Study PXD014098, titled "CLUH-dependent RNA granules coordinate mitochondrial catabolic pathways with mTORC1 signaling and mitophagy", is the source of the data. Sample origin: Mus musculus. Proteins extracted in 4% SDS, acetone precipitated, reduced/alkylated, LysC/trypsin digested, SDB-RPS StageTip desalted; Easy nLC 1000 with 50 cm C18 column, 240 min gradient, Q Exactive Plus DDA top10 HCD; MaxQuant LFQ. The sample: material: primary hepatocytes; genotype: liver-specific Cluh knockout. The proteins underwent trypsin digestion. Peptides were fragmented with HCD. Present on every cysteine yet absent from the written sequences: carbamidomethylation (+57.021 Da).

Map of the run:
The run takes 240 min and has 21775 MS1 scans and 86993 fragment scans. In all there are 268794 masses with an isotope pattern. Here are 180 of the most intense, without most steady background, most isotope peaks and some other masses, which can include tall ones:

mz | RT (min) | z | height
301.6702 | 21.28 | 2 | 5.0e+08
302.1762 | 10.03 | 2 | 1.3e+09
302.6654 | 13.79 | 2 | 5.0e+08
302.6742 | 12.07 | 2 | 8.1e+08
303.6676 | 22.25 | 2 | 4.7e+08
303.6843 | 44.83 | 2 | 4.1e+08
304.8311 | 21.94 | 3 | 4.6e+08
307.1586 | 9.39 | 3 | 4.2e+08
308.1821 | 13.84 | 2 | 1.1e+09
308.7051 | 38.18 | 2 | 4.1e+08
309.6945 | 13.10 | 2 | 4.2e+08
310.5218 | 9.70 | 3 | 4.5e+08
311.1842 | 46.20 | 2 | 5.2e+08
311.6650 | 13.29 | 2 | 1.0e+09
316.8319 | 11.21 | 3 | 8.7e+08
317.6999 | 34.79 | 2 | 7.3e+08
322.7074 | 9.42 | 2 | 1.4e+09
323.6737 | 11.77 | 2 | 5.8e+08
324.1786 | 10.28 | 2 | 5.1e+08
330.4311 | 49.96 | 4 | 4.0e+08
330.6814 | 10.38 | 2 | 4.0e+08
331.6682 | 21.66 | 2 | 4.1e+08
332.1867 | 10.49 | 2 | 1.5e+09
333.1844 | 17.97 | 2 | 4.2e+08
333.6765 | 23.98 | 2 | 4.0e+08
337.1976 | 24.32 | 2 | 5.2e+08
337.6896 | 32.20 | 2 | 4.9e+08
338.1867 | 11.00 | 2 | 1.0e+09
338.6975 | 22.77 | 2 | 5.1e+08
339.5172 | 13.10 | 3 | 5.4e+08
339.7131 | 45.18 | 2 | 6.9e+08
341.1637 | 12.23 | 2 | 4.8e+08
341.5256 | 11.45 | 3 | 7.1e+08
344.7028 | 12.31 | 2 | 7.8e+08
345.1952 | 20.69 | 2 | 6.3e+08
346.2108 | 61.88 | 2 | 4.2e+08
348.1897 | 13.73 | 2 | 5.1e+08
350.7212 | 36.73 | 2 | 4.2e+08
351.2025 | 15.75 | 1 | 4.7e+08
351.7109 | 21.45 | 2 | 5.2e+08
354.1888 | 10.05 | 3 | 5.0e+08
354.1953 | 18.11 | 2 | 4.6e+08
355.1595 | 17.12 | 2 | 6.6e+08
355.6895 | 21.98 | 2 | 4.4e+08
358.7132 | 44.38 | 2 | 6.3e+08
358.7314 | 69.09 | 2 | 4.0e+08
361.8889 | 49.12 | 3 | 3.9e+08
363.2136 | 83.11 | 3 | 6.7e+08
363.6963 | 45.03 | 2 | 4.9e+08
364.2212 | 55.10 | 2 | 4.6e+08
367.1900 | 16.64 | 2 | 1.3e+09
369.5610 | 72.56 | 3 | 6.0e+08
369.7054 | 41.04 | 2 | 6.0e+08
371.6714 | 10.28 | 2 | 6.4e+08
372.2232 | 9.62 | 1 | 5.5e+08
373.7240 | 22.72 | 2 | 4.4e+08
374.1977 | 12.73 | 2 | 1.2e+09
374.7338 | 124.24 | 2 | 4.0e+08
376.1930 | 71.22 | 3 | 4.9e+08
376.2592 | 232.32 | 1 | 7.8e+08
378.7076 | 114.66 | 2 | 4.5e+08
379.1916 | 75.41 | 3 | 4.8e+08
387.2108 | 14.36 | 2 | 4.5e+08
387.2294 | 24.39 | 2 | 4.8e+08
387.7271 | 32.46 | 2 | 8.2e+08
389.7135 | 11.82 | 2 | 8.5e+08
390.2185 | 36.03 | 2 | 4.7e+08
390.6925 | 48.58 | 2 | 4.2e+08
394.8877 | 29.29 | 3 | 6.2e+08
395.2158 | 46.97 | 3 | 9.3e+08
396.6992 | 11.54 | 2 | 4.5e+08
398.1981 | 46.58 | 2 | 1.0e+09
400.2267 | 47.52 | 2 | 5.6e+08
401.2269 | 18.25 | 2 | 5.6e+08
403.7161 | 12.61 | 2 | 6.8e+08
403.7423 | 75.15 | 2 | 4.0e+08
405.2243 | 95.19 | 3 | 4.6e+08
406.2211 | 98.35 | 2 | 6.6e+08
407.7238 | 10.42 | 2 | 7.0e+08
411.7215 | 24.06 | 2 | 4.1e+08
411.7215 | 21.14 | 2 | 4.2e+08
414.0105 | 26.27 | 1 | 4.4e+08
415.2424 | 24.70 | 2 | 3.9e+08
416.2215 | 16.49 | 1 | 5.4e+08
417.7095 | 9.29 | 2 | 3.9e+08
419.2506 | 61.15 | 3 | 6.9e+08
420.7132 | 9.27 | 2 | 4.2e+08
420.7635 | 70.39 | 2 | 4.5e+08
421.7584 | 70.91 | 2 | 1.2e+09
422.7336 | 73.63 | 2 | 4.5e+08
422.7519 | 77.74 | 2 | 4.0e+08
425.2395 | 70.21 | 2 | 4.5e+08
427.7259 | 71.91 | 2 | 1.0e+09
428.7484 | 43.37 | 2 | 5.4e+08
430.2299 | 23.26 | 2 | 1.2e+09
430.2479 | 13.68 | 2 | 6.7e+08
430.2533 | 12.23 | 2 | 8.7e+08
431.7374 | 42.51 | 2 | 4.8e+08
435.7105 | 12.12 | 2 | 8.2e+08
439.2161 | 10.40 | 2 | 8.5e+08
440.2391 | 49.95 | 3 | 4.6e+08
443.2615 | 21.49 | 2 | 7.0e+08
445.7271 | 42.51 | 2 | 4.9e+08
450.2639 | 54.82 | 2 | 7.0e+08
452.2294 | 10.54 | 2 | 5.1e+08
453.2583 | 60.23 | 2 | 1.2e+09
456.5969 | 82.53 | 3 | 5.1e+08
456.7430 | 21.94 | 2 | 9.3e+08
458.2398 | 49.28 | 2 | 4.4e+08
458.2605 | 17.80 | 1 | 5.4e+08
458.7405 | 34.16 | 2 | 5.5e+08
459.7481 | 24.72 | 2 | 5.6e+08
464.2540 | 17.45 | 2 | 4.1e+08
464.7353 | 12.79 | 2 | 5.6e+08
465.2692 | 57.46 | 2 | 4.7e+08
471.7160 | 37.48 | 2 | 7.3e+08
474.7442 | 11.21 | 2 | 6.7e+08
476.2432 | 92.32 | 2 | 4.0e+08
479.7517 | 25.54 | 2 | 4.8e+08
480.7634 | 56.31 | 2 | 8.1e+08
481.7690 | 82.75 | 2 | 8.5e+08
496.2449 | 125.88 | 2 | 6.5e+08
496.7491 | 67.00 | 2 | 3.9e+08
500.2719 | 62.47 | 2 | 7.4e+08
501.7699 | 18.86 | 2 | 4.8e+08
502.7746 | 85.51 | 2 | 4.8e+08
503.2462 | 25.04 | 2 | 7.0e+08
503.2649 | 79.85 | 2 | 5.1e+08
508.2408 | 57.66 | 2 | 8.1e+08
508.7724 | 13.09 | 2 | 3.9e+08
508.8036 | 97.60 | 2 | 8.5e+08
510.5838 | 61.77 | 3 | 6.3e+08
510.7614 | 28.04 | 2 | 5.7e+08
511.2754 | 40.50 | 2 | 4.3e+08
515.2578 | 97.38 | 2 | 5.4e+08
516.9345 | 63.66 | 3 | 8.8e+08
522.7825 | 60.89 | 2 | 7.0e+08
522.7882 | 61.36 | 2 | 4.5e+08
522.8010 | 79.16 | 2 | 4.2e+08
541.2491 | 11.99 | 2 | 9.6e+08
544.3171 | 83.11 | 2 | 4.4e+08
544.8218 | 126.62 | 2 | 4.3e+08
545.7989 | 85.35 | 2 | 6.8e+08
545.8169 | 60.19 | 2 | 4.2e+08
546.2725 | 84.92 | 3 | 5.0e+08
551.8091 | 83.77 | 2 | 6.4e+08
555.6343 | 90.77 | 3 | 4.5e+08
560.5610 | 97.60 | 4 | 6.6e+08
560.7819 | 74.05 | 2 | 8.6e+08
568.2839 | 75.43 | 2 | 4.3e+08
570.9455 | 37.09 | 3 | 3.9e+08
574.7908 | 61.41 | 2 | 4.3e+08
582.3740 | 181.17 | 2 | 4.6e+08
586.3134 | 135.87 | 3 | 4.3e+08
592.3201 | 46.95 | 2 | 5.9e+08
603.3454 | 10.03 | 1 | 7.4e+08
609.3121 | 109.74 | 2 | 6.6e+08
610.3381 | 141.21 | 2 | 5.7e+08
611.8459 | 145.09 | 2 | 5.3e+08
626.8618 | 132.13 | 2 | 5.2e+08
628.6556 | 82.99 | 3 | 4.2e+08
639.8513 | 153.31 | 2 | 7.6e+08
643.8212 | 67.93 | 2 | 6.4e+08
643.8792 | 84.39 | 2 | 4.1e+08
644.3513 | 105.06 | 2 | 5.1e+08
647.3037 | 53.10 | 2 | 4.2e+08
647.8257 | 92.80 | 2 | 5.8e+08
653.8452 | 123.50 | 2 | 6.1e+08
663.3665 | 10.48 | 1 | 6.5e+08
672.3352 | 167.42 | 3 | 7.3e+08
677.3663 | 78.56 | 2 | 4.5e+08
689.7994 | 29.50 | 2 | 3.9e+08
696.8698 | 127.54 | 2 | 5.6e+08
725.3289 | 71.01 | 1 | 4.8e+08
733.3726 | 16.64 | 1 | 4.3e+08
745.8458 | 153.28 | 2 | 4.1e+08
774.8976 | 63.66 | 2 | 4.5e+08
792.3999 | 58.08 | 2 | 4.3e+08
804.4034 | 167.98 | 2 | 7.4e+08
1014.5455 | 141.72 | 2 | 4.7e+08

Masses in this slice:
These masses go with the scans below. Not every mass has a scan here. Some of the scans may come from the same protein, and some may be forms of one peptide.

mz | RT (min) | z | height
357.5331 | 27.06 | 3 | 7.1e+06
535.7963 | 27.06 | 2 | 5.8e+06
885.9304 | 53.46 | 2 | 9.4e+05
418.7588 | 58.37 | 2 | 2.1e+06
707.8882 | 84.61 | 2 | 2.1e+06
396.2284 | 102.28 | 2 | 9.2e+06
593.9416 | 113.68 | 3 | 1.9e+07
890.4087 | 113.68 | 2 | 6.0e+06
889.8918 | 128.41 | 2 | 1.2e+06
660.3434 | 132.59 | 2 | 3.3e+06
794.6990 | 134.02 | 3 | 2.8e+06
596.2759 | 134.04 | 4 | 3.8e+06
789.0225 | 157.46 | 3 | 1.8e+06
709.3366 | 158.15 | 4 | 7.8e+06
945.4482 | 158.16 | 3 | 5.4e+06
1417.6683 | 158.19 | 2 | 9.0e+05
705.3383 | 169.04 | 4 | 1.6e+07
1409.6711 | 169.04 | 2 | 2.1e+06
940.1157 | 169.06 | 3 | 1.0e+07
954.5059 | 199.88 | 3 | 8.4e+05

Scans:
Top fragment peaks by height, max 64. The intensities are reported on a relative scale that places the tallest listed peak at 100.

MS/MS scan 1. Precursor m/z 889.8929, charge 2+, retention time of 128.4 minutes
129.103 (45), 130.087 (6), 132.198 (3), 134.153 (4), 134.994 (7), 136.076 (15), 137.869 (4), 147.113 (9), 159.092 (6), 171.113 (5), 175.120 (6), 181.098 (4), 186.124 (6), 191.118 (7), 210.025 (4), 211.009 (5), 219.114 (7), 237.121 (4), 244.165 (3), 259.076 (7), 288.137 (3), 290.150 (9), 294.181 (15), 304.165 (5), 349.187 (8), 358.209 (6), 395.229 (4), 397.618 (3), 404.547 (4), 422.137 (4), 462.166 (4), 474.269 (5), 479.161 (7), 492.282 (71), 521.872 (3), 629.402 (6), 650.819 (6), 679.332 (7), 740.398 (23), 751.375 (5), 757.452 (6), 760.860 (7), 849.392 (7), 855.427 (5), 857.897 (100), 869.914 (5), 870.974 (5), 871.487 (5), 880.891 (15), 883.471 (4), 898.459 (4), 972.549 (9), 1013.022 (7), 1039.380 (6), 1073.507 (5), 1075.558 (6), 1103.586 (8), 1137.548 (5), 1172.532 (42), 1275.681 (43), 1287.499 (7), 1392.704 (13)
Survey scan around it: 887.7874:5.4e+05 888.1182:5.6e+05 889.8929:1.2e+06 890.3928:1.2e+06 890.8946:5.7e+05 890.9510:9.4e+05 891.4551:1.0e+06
Sequence: (pyro)-QM(ox)YGKGEMDTFPTFK (confidence 0.99)
Fragment annotation:
129.103 45 y1-H2O
130.087 6 y1-NH3
132.198 3 none
134.153 4 none
134.994 7 none
136.076 15 immonium Y
137.869 4 none
147.113 9 y1
159.092 6 none
171.113 5 none
175.120 6 none
181.098 4 none
186.124 6 none
191.118 7 none
210.025 4 none
211.009 5 none
219.114 7 none
237.121 4 none
244.165 3 none
259.076 7 b2
288.137 3 none
290.150 9 none
294.181 15 y2
304.165 5 none
349.187 8 int. YGK
358.209 6 none
395.229 4 y3
397.618 3 none
404.547 4 none
422.137 4 b3
462.166 4 none
474.269 5 y4-H2O
479.161 7 b4
492.282 71 y4
521.872 3 none
629.402 6 none
650.819 6 y11²⁺
679.332 7 y12²⁺
740.398 23 y6
751.375 5 none
757.452 6 none
760.860 7 y13²⁺
849.392 7 none
855.427 5 y7
857.897 100 p-CH4SO²⁺
869.914 5 none
870.974 5 none
871.487 5 none
880.891 15 p-H2O²⁺
883.471 4 none
898.459 4 none
972.549 9 none
1013.022 7 none
1039.380 6 b9
1073.507 5 none
1075.558 6 none
1103.586 8 none
1137.548 5 none
1172.532 42 y10
1275.681 43 none
1287.499 7 b11
1392.704 13 none

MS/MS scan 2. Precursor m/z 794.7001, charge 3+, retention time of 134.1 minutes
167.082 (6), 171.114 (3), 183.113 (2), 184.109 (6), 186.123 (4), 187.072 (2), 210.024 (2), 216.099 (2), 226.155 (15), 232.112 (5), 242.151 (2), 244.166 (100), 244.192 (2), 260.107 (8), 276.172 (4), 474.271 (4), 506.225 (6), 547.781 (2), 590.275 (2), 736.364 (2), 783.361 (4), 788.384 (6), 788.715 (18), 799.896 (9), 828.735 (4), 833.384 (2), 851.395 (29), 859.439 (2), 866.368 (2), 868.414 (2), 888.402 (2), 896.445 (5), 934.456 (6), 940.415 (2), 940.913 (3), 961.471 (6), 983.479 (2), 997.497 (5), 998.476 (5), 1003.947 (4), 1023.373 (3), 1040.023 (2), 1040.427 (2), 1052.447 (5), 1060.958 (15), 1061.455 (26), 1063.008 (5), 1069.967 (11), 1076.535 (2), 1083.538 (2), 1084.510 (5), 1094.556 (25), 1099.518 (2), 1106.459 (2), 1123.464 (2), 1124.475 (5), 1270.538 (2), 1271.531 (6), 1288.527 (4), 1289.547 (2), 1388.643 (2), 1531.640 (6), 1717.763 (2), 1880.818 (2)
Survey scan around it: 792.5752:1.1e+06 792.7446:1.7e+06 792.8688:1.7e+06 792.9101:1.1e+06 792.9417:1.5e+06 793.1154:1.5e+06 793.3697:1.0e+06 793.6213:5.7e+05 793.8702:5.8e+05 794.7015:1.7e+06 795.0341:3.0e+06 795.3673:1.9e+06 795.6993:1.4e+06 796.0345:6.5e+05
Sequence: QMYGKGEMDTFPTFKFDDPK (confidence 0.90)
Fragment annotation:
167.082 6 none
171.114 3 none
183.113 2 none
184.109 6 none
186.123 4 int. GK
187.072 2 int. GE
210.024 2 none
216.099 2 none
226.155 15 y2-H2O
232.112 5 a2
242.151 2 none
244.166 100 y2
244.192 2 none
260.107 8 b2
276.172 4 int. FK
474.271 4 int. PTFK
506.225 6 int. KFDD
547.781 2 y9²⁺
590.275 2 b5-H2O
736.364 2 int. PTFKFD
783.361 4 none
788.384 6 none
788.715 18 none
799.896 9 none
828.735 4 none
833.384 2 none
851.395 29 none
859.439 2 none
866.368 2 none
868.414 2 none
888.402 2 none
896.445 5 y7
934.456 6 none
940.415 2 none
940.913 3 none
961.471 6 none
983.479 2 none
997.497 5 y8
998.476 5 none
1003.947 4 b17-NH3²⁺
1023.373 3 none
1040.023 2 none
1040.427 2 b9
1052.447 5 none
1060.958 15 b18-H2O²⁺
1061.455 26 b18-NH3²⁺
1063.008 5 none
1069.967 11 b18²⁺
1076.535 2 y9-H2O
1083.538 2 none
1084.510 5 none
1094.556 25 y9
1099.518 2 none
1106.459 2 none
1123.464 2 b10-H2O
1124.475 5 none
1270.538 2 b11-H2O
1271.531 6 b11-NH3
1288.527 4 b11
1289.547 2 none
1388.643 2 none
1531.640 6 none
1717.763 2 y14
1880.818 2 none

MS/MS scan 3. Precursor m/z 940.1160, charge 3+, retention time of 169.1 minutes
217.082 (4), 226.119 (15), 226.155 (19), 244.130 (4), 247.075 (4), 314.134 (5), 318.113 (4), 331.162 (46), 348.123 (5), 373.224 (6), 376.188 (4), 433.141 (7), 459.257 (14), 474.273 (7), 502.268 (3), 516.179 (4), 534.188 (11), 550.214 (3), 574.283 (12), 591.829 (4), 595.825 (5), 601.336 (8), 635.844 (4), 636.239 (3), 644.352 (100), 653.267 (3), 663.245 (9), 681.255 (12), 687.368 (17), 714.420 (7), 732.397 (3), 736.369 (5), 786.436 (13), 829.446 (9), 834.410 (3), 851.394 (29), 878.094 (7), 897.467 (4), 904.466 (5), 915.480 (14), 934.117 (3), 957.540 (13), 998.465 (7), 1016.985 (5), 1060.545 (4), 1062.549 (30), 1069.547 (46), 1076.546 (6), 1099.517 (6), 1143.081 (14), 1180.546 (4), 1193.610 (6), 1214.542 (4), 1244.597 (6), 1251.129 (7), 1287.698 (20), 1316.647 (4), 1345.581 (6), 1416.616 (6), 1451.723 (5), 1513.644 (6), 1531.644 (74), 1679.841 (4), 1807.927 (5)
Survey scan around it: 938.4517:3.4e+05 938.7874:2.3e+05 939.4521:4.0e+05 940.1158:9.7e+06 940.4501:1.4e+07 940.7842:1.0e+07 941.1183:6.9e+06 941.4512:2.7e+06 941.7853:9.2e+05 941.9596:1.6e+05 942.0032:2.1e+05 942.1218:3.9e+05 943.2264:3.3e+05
Sequence: GEMDTFPTFKFDDPKFEVIDKPQS (confidence 0.99)
Fragment annotation:
217.082 4 y2-NH3
226.119 15 int. PQ
226.155 19 int. PK
244.130 4 int. DK
247.075 4 int. MD
314.134 5 y3-NH3
318.113 4 b3
331.162 46 y3
348.123 5 int. MDT
373.224 6 int. PKF
376.188 4 int. FEV
433.141 7 b4
459.257 14 y4
474.273 7 int. PTFK
502.268 3 int. PKFE
516.179 4 b5-H2O
534.188 11 b5
550.214 3 none
574.283 12 y5
591.829 4 none
595.825 5 y10²⁺
601.336 8 int. PKFEV
635.844 4 y11-NH3²⁺
636.239 3 none
644.352 100 y11²⁺
653.267 3 none
663.245 9 b6-H2O
681.255 12 b6
687.368 17 y6
714.420 7 int. PKFEVI
732.397 3 none
736.369 5 int. PTFKFD
786.436 13 y7
829.446 9 none
834.410 3 y21³⁺
851.394 29 none
878.094 7 y22³⁺
897.467 4 y8-H2O
904.466 5 none
915.480 14 y8
934.117 3 p-H2O³⁺
957.540 13 none
998.465 7 none
1016.985 5 none
1060.545 4 y18-H2O²⁺
1062.549 30 y9
1069.547 46 y18²⁺
1076.546 6 none
1099.517 6 none
1143.081 14 y19²⁺
1180.546 4 b20²⁺
1193.610 6 y20²⁺
1214.542 4 none
1244.597 6 b21²⁺
1251.129 7 y21²⁺
1287.698 20 y11
1316.647 4 y22²⁺
1345.581 6 none
1416.616 6 b12
1451.723 5 none
1513.644 6 b13-H2O
1531.644 74 b13
1679.841 4 none
1807.927 5 none

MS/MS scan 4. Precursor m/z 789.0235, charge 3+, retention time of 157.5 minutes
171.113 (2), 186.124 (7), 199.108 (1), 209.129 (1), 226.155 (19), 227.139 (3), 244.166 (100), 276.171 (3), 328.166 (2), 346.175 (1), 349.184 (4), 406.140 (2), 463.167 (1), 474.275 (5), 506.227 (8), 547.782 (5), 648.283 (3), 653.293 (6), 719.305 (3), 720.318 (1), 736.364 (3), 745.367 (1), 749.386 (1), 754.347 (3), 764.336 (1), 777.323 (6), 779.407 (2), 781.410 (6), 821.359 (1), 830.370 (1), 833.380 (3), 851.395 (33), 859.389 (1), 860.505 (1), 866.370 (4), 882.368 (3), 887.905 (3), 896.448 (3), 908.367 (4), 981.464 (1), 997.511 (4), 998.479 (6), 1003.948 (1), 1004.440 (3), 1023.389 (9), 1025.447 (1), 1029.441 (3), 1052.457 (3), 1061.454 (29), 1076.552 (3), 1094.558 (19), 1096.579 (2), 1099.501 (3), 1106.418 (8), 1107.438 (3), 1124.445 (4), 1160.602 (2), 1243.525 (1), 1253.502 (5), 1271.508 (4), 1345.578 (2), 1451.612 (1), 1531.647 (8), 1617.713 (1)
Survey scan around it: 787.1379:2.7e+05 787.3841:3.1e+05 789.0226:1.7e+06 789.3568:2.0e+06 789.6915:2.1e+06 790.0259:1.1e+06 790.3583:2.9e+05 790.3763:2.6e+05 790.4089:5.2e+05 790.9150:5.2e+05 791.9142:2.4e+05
Against scan 2, this peptide measures about 17.03 Da lighter. Shared peaks include scan 2's y2, y7, y8, y9 and y9²⁺. Moved by the same mass, divided by the ion's charge: that scan's b9 to 1023.389, b11 to 1271.508, b18²⁺ to 1061.454.
Sequence: (pyro)-QMYGKGEMDTFPTFKFDDPK (confidence 0.99)
Fragment annotation:
171.113 2 int. PT-CO
186.124 7 int. GK
199.108 1 int. PT
209.129 1 none
226.155 19 y2-H2O
227.139 3 y2-NH3
244.166 100 y2
276.171 3 int. FK
328.166 2 int. TFP-H2O
346.175 1 int. TFP
349.184 4 none
406.140 2 b3
463.167 1 b4
474.275 5 int. PTFK
506.227 8 int. KFDD
547.782 5 y9²⁺
648.283 3 b6
653.293 6 none
719.305 3 none
720.318 1 none
736.364 3 int. PTFKFD
745.367 1 none
749.386 1 y6
754.347 3 none
764.336 1 none
777.323 6 b7
779.407 2 none
781.410 6 none
821.359 1 none
830.370 1 none
833.380 3 none
851.395 33 none
859.389 1 y14²⁺
860.505 1 none
866.370 4 none
882.368 3 none
887.905 3 y15²⁺
896.448 3 y7
908.367 4 b8
981.464 1 none
997.511 4 y8
998.479 6 none
1003.948 1 b17²⁺
1004.440 3 none
1023.389 9 b9
1025.447 1 none
1029.441 3 none
1052.457 3 b18-H2O²⁺
1061.454 29 b18²⁺
1076.552 3 y9-H2O
1094.558 19 y9
1096.579 2 none
1099.501 3 none
1106.418 8 b10-H2O
1107.438 3 none
1124.445 4 b10
1160.602 2 none
1243.525 1 none
1253.502 5 b11-H2O
1271.508 4 b11
1345.578 2 none
1451.612 1 b13-H2O
1531.647 8 none
1617.713 1 none

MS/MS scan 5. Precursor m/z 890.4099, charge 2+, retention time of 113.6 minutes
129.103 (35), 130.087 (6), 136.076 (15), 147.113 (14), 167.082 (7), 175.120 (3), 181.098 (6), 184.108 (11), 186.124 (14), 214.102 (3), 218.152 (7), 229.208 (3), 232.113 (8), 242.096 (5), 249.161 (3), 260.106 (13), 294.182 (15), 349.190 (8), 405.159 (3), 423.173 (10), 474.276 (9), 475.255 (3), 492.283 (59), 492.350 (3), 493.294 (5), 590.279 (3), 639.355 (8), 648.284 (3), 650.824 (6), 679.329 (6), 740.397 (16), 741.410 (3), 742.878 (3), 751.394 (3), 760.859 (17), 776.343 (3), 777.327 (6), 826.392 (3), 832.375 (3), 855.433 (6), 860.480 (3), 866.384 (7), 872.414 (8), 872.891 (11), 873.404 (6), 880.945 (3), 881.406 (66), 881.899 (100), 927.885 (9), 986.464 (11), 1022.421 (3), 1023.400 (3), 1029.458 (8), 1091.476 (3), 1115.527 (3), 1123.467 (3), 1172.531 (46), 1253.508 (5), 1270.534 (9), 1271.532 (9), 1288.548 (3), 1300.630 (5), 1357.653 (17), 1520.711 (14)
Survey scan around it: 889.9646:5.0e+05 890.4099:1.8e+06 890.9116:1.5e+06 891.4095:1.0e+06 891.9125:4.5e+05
Against scan 2, this peptide measures about 602.27 Da lighter. The peaks in common include scan 2's b2 and b11. Shifted by that mass: scan 2's y9 to 492.283 (y4 here).
Sequence: QMYGKGEMDTFPTFK (confidence 0.99)
Fragment annotation:
129.103 35 y1-H2O
130.087 6 y1-NH3
136.076 15 immonium Y
147.113 14 y1
167.082 7 none
175.120 3 none
181.098 6 none
184.108 11 none
186.124 14 int. GK
214.102 3 none
218.152 7 none
229.208 3 none
232.113 8 a2
242.096 5 b2-H2O
249.161 3 none
260.106 13 b2
294.182 15 y2
349.190 8 int. YGK
405.159 3 b3-H2O
423.173 10 b3
474.276 9 y4-H2O
475.255 3 y4-NH3
492.283 59 y4
492.350 3 none
493.294 5 none
590.279 3 b5-H2O
639.355 8 y5
648.284 3 b6-NH3
650.824 6 y11²⁺
679.329 6 y12²⁺
740.397 16 y6
741.410 3 none
742.878 3 none
751.394 3 none
760.859 17 y13²⁺
776.343 3 b7-H2O
777.327 6 b7-NH3
826.392 3 y14²⁺
832.375 3 none
855.433 6 y7
860.480 3 none
866.384 7 none
872.414 8 none
872.891 11 none
873.404 6 none
880.945 3 none
881.406 66 p-H2O²⁺
881.899 100 p-NH3²⁺
927.885 9 none
986.464 11 y8
1022.421 3 b9-H2O
1023.400 3 b9-NH3
1029.458 8 none
1091.476 3 none
1115.527 3 y9
1123.467 3 b10-H2O
1172.531 46 y10
1253.508 5 none
1270.534 9 b11-H2O
1271.532 9 b11-NH3
1288.548 3 b11
1300.630 5 y11
1357.653 17 y12
1520.711 14 y13

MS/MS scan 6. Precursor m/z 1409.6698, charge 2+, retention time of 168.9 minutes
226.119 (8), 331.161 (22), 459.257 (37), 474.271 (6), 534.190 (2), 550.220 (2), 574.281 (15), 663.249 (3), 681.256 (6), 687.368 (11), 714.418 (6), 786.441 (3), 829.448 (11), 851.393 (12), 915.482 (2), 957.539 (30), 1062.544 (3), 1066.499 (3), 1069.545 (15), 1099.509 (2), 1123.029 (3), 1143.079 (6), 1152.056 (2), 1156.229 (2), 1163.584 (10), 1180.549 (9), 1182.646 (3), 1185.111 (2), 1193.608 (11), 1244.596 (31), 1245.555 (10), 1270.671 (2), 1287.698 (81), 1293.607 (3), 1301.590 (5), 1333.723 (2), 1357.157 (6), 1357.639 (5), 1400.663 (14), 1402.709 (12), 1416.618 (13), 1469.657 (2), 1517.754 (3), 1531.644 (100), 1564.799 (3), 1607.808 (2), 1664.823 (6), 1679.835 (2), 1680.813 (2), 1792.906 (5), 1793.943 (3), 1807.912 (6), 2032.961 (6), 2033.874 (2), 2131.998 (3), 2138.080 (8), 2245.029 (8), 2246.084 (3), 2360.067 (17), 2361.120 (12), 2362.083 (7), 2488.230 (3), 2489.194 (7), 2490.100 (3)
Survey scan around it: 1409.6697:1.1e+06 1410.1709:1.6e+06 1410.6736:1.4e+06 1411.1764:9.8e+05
The same neutral mass as scan 3, in a different charge state and at about the same time. The peaks in common include that scan's y6, y7, y8, y9, y11, y18²⁺, y19²⁺ and y20²⁺.
Sequence: GEMDTFPTFKFDDPKFEVIDKPQS (confidence 0.99)
Fragment annotation:
226.119 8 int. PQ
331.161 22 y3
459.257 37 y4
474.271 6 int. PTFK
534.190 2 b5
550.220 2 none
574.281 15 y5
663.249 3 b6-H2O
681.256 6 b6
687.368 11 y6
714.418 6 int. PKFEVI
786.441 3 y7
829.448 11 none
851.393 12 none
915.482 2 y8
957.539 30 none
1062.544 3 y9
1066.499 3 b18²⁺
1069.545 15 y18²⁺
1099.509 2 none
1123.029 3 b19²⁺
1143.079 6 y19²⁺
1152.056 2 none
1156.229 2 none
1163.584 10 none
1180.549 9 b20²⁺
1182.646 3 none
1185.111 2 none
1193.608 11 y20²⁺
1244.596 31 b21²⁺
1245.555 10 none
1270.671 2 y11-NH3
1287.698 81 y11
1293.607 3 none
1301.590 5 b11
1333.723 2 none
1357.157 6 b23²⁺
1357.639 5 none
1400.663 14 p-H2O²⁺
1402.709 12 y12
1416.618 13 b12
1469.657 2 none
1517.754 3 y13
1531.644 100 b13
1564.799 3 none
1607.808 2 none
1664.823 6 y14
1679.835 2 none
1680.813 2 none
1792.906 5 y15
1793.943 3 none
1807.912 6 none
2032.961 6 none
2033.874 2 none
2131.998 3 b18
2138.080 8 y18
2245.029 8 b19
2246.084 3 none
2360.067 17 b20
2361.120 12 none
2362.083 7 none
2488.230 3 none
2489.194 7 none
2490.100 3 none

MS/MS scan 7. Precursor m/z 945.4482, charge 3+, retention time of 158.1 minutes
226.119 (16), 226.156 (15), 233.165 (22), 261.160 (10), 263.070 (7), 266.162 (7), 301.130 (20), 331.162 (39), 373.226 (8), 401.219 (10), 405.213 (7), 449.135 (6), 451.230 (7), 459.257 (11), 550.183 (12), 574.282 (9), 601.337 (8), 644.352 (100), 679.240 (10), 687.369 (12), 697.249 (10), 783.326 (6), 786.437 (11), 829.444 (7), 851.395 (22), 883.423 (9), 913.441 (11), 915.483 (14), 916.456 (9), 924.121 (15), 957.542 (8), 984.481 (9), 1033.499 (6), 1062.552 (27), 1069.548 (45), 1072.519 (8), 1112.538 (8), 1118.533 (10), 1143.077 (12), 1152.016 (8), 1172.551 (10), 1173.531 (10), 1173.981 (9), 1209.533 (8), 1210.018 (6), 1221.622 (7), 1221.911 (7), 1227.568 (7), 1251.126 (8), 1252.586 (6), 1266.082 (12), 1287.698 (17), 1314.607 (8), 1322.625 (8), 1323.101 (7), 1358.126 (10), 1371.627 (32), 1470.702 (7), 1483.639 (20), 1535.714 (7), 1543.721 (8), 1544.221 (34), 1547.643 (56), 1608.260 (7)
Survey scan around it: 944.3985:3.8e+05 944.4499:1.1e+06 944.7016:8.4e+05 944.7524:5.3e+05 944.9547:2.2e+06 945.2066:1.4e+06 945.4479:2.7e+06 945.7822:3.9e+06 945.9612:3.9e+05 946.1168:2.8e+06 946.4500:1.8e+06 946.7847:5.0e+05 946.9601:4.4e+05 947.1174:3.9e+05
Relative to scan 3, the neutral mass is about 16.00 Da heavier. The peaks in common include scan 3's y7, y8, y9, y11, y11²⁺, y18²⁺, y19²⁺ and y21²⁺. Moved by the same mass, divided by the ion's charge: scan 3's b4 to 449.135, b5 to 550.183, b6 to 697.249, b13 to 1547.643, b21²⁺ to 1252.586.
Sequence: GEM(ox)DTFPTFKFDDPKFEVIDKPQS (confidence 0.99)
Fragment annotation:
226.119 16 int. PQ
226.156 15 int. PK
233.165 22 none
261.160 10 none
263.070 7 int. M(ox)D
266.162 7 none
301.130 20 none
331.162 39 y3
373.226 8 int. PKF
401.219 10 none
405.213 7 int. KFE
449.135 6 b4
451.230 7 none
459.257 11 y4
550.183 12 b5
574.282 9 y5
601.337 8 int. PKFEV
644.352 100 y11²⁺
679.240 10 b6-H2O
687.369 12 y6
697.249 10 b6
783.326 6 none
786.437 11 y7
829.444 7 none
851.395 22 none
883.423 9 y22³⁺
913.441 11 none
915.483 14 y8
916.456 9 none
924.121 15 p-CH4SO³⁺
957.542 8 none
984.481 9 none
1033.499 6 none
1062.552 27 y9
1069.548 45 y18²⁺
1072.519 8 none
1112.538 8 none
1118.533 10 none
1143.077 12 y19²⁺
1152.016 8 none
1172.551 10 none
1173.531 10 none
1173.981 9 none
1209.533 8 none
1210.018 6 none
1221.622 7 none
1221.911 7 none
1227.568 7 none
1251.126 8 y21²⁺
1252.586 6 b21²⁺
1266.082 12 none
1287.698 17 y11
1314.607 8 none
1322.625 8 none
1323.101 7 none
1358.126 10 none
1371.627 32 none
1470.702 7 none
1483.639 20 b13-CH4SO
1535.714 7 none
1543.721 8 none
1544.221 34 none
1547.643 56 b13
1608.260 7 none

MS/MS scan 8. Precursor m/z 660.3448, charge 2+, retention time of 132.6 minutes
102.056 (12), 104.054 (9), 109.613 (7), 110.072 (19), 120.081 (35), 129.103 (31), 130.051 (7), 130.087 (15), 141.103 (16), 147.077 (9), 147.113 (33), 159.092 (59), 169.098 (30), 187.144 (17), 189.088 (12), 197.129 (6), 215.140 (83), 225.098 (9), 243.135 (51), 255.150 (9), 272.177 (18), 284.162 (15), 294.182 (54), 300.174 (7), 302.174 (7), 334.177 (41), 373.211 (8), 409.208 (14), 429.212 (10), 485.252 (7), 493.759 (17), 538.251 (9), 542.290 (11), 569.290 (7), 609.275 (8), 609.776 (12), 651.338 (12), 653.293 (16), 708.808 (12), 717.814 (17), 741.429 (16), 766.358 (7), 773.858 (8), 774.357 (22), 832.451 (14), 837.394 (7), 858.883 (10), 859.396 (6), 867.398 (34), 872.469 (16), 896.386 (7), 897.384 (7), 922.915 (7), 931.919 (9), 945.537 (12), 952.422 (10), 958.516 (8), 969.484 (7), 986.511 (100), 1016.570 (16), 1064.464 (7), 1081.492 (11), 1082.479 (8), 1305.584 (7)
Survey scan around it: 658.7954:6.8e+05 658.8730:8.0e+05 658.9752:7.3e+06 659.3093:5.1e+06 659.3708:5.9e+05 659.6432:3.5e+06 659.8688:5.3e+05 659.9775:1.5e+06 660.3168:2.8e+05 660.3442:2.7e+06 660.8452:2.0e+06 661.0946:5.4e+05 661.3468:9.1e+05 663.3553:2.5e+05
Sequence: ALRLTGEMNPAF (confidence 0.90)
Fragment annotation:
102.056 12 immonium E
104.054 9 immonium M
109.613 7 none
110.072 19 none
120.081 35 immonium F
129.103 31 none
130.051 7 none
130.087 15 none
141.103 16 none
147.077 9 none
147.113 33 none
159.092 59 none
169.098 30 none
187.144 17 none
189.088 12 none
197.129 6 none
215.140 83 none
225.098 9 none
243.135 51 none
255.150 9 none
272.177 18 none
284.162 15 none
294.182 54 none
300.174 7 none
302.174 7 none
334.177 41 y3
373.211 8 none
409.208 14 none
429.212 10 none
485.252 7 none
493.759 17 b9²⁺
538.251 9 none
542.290 11 b10²⁺
569.290 7 b11-NH3²⁺
609.275 8 none
609.776 12 none
651.338 12 p-H2O²⁺
653.293 16 none
708.808 12 none
717.814 17 none
741.429 16 b7
766.358 7 none
773.858 8 none
774.357 22 none
832.451 14 none
837.394 7 none
858.883 10 none
859.396 6 none
867.398 34 none
872.469 16 b8
896.386 7 none
897.384 7 none
922.915 7 none
931.919 9 none
945.537 12 none
952.422 10 none
958.516 8 a9
969.484 7 b9-NH3
986.511 100 b9
1016.570 16 none
1064.464 7 none
1081.492 11 none
1082.479 8 none
1305.584 7 none

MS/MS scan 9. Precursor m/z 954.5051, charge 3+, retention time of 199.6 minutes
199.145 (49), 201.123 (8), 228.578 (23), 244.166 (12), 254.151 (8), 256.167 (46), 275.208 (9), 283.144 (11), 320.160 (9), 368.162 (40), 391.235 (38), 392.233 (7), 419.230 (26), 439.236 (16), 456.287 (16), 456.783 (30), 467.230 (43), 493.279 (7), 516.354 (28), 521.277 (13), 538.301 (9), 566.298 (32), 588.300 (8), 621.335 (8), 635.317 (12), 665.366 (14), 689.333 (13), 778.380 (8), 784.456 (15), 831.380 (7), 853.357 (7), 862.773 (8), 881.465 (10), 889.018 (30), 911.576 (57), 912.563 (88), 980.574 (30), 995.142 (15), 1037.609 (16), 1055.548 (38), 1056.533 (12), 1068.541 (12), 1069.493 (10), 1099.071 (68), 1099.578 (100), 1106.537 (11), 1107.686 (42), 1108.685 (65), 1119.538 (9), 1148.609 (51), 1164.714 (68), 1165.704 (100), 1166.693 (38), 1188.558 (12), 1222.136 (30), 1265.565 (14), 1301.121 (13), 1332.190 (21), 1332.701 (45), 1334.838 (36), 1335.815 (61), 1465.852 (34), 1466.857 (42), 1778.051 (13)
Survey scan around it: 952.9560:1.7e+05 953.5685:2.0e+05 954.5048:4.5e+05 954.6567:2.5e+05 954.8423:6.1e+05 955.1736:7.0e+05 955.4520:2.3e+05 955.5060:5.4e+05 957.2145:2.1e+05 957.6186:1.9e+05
Sequence: unidentified

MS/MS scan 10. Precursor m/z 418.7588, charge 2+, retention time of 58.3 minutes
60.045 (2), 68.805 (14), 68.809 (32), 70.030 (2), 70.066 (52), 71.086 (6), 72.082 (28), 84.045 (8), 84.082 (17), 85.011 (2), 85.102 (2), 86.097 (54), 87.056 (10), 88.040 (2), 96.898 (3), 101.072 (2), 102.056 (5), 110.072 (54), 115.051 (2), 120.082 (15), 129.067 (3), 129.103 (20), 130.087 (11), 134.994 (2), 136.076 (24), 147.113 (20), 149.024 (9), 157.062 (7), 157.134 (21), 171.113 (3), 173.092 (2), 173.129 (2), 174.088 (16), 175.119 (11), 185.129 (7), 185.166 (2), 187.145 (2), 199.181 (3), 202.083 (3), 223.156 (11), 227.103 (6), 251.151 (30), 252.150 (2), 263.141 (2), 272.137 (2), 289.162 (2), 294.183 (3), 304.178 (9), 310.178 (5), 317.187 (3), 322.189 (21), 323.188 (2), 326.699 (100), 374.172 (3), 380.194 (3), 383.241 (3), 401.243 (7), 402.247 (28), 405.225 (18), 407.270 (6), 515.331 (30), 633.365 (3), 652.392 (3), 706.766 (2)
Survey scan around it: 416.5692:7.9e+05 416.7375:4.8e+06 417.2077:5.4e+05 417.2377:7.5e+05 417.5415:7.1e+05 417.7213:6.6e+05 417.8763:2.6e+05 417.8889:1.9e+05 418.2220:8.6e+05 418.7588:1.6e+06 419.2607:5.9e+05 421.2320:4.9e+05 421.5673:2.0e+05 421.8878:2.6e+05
Sequence: ALHLLNR (confidence 0.99)
Fragment annotation:
60.045 2 none
68.805 14 none
68.809 32 none
70.030 2 none
70.066 52 none
71.086 6 none
72.082 28 none
84.045 8 none
84.082 17 none
85.011 2 none
85.102 2 none
86.097 54 immonium L/I
87.056 10 immonium N
88.040 2 none
96.898 3 none
101.072 2 none
102.056 5 none
110.072 54 immonium H
115.051 2 none
120.082 15 none
129.067 3 none
129.103 20 none
130.087 11 none
134.994 2 none
136.076 24 none
147.113 20 none
149.024 9 none
157.062 7 none
157.134 21 a2
171.113 3 none
173.092 2 none
173.129 2 none
174.088 16 none
175.119 11 y1
185.129 7 b2
185.166 2 none
187.145 2 none
199.181 3 none
202.083 3 none
223.156 11 int. LH-CO
227.103 6 none
251.151 30 int. LH
252.150 2 none
263.141 2 none
272.137 2 y2-NH3
289.162 2 y2
294.183 3 none
304.178 9 b3-H2O
310.178 5 none
317.187 3 none
322.189 21 b3
323.188 2 b6-NH3²⁺
326.699 100 y5²⁺
374.172 3 none
380.194 3 none
383.241 3 y6²⁺
401.243 7 none
402.247 28 y3
405.225 18 none
407.270 6 none
515.331 30 y4
633.365 3 none
652.392 3 y5
706.766 2 none

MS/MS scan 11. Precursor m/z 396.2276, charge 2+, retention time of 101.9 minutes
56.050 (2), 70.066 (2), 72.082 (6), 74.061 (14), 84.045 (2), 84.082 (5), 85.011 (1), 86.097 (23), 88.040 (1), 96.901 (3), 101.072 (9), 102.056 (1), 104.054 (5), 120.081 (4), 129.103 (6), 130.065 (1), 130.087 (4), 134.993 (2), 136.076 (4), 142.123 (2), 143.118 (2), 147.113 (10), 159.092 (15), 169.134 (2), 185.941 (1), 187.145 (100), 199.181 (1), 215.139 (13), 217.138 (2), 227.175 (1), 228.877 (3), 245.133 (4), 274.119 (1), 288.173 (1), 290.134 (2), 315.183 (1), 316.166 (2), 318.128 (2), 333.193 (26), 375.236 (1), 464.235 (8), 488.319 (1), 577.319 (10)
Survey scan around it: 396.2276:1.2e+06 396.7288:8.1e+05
Sequence: none found

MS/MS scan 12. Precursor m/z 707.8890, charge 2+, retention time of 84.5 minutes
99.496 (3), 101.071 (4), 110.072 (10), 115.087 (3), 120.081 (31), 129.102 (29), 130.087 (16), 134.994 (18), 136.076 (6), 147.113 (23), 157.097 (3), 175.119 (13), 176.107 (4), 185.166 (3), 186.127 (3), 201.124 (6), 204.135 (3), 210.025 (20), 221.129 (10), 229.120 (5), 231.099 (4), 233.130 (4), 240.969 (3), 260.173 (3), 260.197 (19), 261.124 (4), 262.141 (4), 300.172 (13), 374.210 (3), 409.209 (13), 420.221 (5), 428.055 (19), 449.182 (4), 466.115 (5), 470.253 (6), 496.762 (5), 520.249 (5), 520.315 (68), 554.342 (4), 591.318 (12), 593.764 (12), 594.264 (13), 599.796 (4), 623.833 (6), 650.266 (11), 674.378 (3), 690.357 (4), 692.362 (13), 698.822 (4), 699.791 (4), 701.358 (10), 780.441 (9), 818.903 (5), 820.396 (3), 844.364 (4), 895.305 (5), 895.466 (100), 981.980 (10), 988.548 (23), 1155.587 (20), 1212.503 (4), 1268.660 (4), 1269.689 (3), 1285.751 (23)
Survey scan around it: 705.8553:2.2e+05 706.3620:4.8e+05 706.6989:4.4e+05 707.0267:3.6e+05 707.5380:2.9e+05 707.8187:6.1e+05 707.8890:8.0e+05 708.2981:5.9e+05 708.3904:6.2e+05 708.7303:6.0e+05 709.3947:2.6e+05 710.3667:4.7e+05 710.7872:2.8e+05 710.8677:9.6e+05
Sequence: AVRLNPEDPYLK (confidence 0.99)
Fragment annotation:
99.496 3 none
101.071 4 none
110.072 10 none
115.087 3 none
120.081 31 none
129.102 29 y1-H2O
130.087 16 y1-NH3
134.994 18 none
136.076 6 immonium Y
147.113 23 y1
157.097 3 none
175.119 13 none
176.107 4 none
185.166 3 none
186.127 3 none
201.124 6 none
204.135 3 none
210.025 20 none
221.129 10 none
229.120 5 none
231.099 4 none
233.130 4 none
240.969 3 none
260.173 3 none
260.197 19 y2
261.124 4 none
262.141 4 none
300.172 13 none
374.210 3 int. PYL
409.209 13 none
420.221 5 none
428.055 19 none
449.182 4 none
466.115 5 none
470.253 6 none
496.762 5 b9²⁺
520.249 5 none
520.315 68 y4
554.342 4 b5
591.318 12 none
593.764 12 none
594.264 13 none
599.796 4 none
623.833 6 none
650.266 11 none
674.378 3 none
690.357 4 none
692.362 13 none
698.822 4 none
699.791 4 none
701.358 10 none
780.441 9 b7
818.903 5 none
820.396 3 none
844.364 4 none
895.305 5 none
895.466 100 b8
981.980 10 none
988.548 23 none
1155.587 20 b10
1212.503 4 none
1268.660 4 b11
1269.689 3 none
1285.751 23 none

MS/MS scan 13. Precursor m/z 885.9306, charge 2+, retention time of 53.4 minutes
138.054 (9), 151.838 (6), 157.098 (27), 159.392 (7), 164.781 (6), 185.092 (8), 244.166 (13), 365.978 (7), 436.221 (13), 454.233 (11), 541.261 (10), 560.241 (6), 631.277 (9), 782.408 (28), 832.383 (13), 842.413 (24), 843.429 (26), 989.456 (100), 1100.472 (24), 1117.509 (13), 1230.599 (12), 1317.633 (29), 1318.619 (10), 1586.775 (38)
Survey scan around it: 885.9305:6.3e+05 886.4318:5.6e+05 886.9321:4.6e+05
Sequence: SPPTASLQPDSSGSSQPK (confidence 0.90)
Fragment annotation:
138.054 9 none
151.838 6 none
157.098 27 a2
159.392 7 none
164.781 6 none
185.092 8 b2
244.166 13 y2
365.978 7 none
436.221 13 b5-H2O
454.233 11 b5
541.261 10 b6
560.241 6 none
631.277 9 none
782.408 28 b8
832.383 13 none
842.413 24 y17²⁺
843.429 26 none
989.456 100 y10
1100.472 24 y11-NH3
1117.509 13 y11
1230.599 12 y12
1317.633 29 y13
1318.619 10 none
1586.775 38 y16

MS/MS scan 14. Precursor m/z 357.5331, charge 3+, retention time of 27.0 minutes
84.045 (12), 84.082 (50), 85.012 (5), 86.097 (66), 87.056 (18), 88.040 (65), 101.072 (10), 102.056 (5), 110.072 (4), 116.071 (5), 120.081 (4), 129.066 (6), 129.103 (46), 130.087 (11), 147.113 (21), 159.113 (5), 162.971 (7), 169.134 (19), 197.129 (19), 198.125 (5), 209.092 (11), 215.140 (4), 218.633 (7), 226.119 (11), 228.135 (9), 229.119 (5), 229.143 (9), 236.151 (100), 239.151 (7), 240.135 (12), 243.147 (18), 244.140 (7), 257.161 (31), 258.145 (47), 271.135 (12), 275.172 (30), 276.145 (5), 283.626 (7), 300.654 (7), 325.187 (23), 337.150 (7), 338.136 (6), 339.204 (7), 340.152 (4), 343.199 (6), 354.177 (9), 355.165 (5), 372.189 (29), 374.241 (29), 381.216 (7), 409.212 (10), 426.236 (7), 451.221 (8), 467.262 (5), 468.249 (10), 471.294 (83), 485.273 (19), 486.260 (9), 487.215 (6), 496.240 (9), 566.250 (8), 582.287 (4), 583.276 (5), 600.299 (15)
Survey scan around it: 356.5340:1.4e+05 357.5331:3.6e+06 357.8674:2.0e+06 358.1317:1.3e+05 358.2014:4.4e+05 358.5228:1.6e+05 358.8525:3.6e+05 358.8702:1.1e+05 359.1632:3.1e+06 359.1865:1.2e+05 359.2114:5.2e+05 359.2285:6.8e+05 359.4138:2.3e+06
Sequence: NKELDPVQK (confidence 0.99)
Fragment annotation:
84.045 12 immonium E-H2O
84.082 50 immonium K-NH3
85.012 5 none
86.097 66 immonium L/I
87.056 18 a1
88.040 65 immonium D
101.072 10 immonium Q
102.056 5 immonium E
110.072 4 none
116.071 5 none
120.081 4 none
129.066 6 none
129.103 46 y1-H2O
130.087 11 y1-NH3
147.113 21 y1
159.113 5 none
162.971 7 none
169.134 19 int. PV-CO
197.129 19 int. PV
198.125 5 none
209.092 11 none
215.140 4 none
218.633 7 none
226.119 11 b2-NH3
228.135 9 int. VQ
229.119 5 int. LD
229.143 9 none
236.151 100 y4²⁺
239.151 7 none
240.135 12 none
243.147 18 b2
244.140 7 none
257.161 31 y2-H2O
258.145 47 y2-NH3
271.135 12 none
275.172 30 y2
276.145 5 none
283.626 7 none
300.654 7 b5²⁺
325.187 23 int. PVQ
337.150 7 none
338.136 6 none
339.204 7 none
340.152 4 none
343.199 6 none
354.177 9 b3-H2O
355.165 5 b3-NH3
372.189 29 b3
374.241 29 y3
381.216 7 none
409.212 10 none
426.236 7 none
451.221 8 none
467.262 5 b4-H2O
468.249 10 b4-NH3
471.294 83 y4
485.273 19 b4
486.260 9 int. KELD
487.215 6 none
496.240 9 none
566.250 8 none
582.287 4 b5-H2O
583.276 5 b5-NH3
600.299 15 b5

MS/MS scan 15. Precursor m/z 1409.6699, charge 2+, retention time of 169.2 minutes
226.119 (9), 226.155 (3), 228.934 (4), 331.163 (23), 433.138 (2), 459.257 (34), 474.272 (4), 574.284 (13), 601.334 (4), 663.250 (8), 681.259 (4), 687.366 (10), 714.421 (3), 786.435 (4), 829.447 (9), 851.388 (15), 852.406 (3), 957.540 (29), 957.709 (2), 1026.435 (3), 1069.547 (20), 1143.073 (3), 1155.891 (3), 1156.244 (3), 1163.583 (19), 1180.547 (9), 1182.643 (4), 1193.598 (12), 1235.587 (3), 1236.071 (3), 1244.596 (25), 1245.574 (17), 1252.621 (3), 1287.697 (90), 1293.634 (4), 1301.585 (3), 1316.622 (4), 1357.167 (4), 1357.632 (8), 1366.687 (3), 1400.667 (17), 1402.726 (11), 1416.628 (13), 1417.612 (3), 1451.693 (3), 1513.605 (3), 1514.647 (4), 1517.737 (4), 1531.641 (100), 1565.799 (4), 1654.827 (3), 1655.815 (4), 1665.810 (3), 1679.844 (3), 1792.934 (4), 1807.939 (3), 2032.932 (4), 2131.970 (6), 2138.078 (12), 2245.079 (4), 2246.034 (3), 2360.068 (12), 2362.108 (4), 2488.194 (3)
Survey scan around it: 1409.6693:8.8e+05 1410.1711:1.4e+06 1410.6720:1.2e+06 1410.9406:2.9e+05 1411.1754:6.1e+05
The same precursor as scan 6 and at about the same time. The peaks in common include scan 6's y11, y12, y13, y15, y18, y18²⁺, y19²⁺ and y20²⁺.
Sequence: GEMDTFPTFKFDDPKFEVIDKPQS (confidence 0.99)
Fragment annotation:
226.119 9 int. PQ
226.155 3 int. PK
228.934 4 none
331.163 23 y3
433.138 2 b4
459.257 34 y4
474.272 4 int. PTFK
574.284 13 y5
601.334 4 int. PKFEV
663.250 8 b6-H2O
681.259 4 b6
687.366 10 y6
714.421 3 int. PKFEVI
786.435 4 y7
829.447 9 none
851.388 15 none
852.406 3 none
957.540 29 none
957.709 2 none
1026.435 3 b9
1069.547 20 y18²⁺
1143.073 3 y19²⁺
1155.891 3 none
1156.244 3 none
1163.583 19 none
1180.547 9 b20²⁺
1182.643 4 none
1193.598 12 y20²⁺
1235.587 3 b21-H2O²⁺
1236.071 3 b21-NH3²⁺
1244.596 25 b21²⁺
1245.574 17 none
1252.621 3 none
1287.697 90 y11
1293.634 4 none
1301.585 3 b11
1316.622 4 y22²⁺
1357.167 4 b23²⁺
1357.632 8 none
1366.687 3 none
1400.667 17 p-H2O²⁺
1402.726 11 y12
1416.628 13 b12
1417.612 3 none
1451.693 3 none
1513.605 3 b13-H2O
1514.647 4 none
1517.737 4 y13
1531.641 100 b13
1565.799 4 none
1654.827 3 none
1655.815 4 none
1665.810 3 none
1679.844 3 none
1792.934 4 y15
1807.939 3 none
2032.932 4 b17
2131.970 6 b18
2138.078 12 y18
2245.079 4 b19
2246.034 3 none
2360.068 12 b20
2362.108 4 none
2488.194 3 b21

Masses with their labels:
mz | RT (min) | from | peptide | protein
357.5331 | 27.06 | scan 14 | NKELDPVQK | Atp5pf
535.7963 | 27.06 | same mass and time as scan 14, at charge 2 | NKELDPVQK | Atp5pf
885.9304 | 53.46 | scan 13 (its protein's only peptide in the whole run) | SPPTASLQPDSSGSSQPK | Ppfibp2 (rests on one peptide)
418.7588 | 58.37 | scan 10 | ALHLLNR | Ifit1
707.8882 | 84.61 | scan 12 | AVRLNPEDPYLK | Ifit1
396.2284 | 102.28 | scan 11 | not assigned | -
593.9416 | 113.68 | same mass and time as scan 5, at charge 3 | QMYGKGEMDTFPTFK | Atp5pf
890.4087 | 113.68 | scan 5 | QMYGKGEMDTFPTFK | Atp5pf
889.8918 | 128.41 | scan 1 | (pyro)-QM(ox)YGKGEMDTFPTFK | Atp5pf
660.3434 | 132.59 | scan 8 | ALRLTGEMNPAF | Ifit1
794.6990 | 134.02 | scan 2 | QMYGKGEMDTFPTFKFDDPK | Atp5pf
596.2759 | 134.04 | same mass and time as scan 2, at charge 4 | QMYGKGEMDTFPTFKFDDPK | Atp5pf
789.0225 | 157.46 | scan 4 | (pyro)-QMYGKGEMDTFPTFKFDDPK | Atp5pf
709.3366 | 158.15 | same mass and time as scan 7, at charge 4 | GEM(ox)DTFPTFKFDDPKFEVIDKPQS | Atp5pf
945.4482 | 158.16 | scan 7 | GEM(ox)DTFPTFKFDDPKFEVIDKPQS | Atp5pf
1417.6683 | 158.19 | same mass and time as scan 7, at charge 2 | GEM(ox)DTFPTFKFDDPKFEVIDKPQS | Atp5pf
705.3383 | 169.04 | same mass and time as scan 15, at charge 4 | GEMDTFPTFKFDDPKFEVIDKPQS | Atp5pf
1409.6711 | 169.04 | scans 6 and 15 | GEMDTFPTFKFDDPKFEVIDKPQS | Atp5pf
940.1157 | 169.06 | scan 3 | GEMDTFPTFKFDDPKFEVIDKPQS | Atp5pf
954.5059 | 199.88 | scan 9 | not assigned | -

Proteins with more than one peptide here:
- Scans 1, 2, 3, 4, 5, 6, 7, 14 and 15: 4 peptides of ATP synthase peripheral stalk subunit F6, mitochondrial (Atp5pf, P97450). These scans cover residues 33-41 and 80-108 of its 108 residues.
- Scans 8, 10 and 12: 3 peptides of Antiviral innate immune response effector IFIT1 (Ifit1, Q64282). These scans cover residues 200-211, 261-267 and 452-463 of its 463 residues.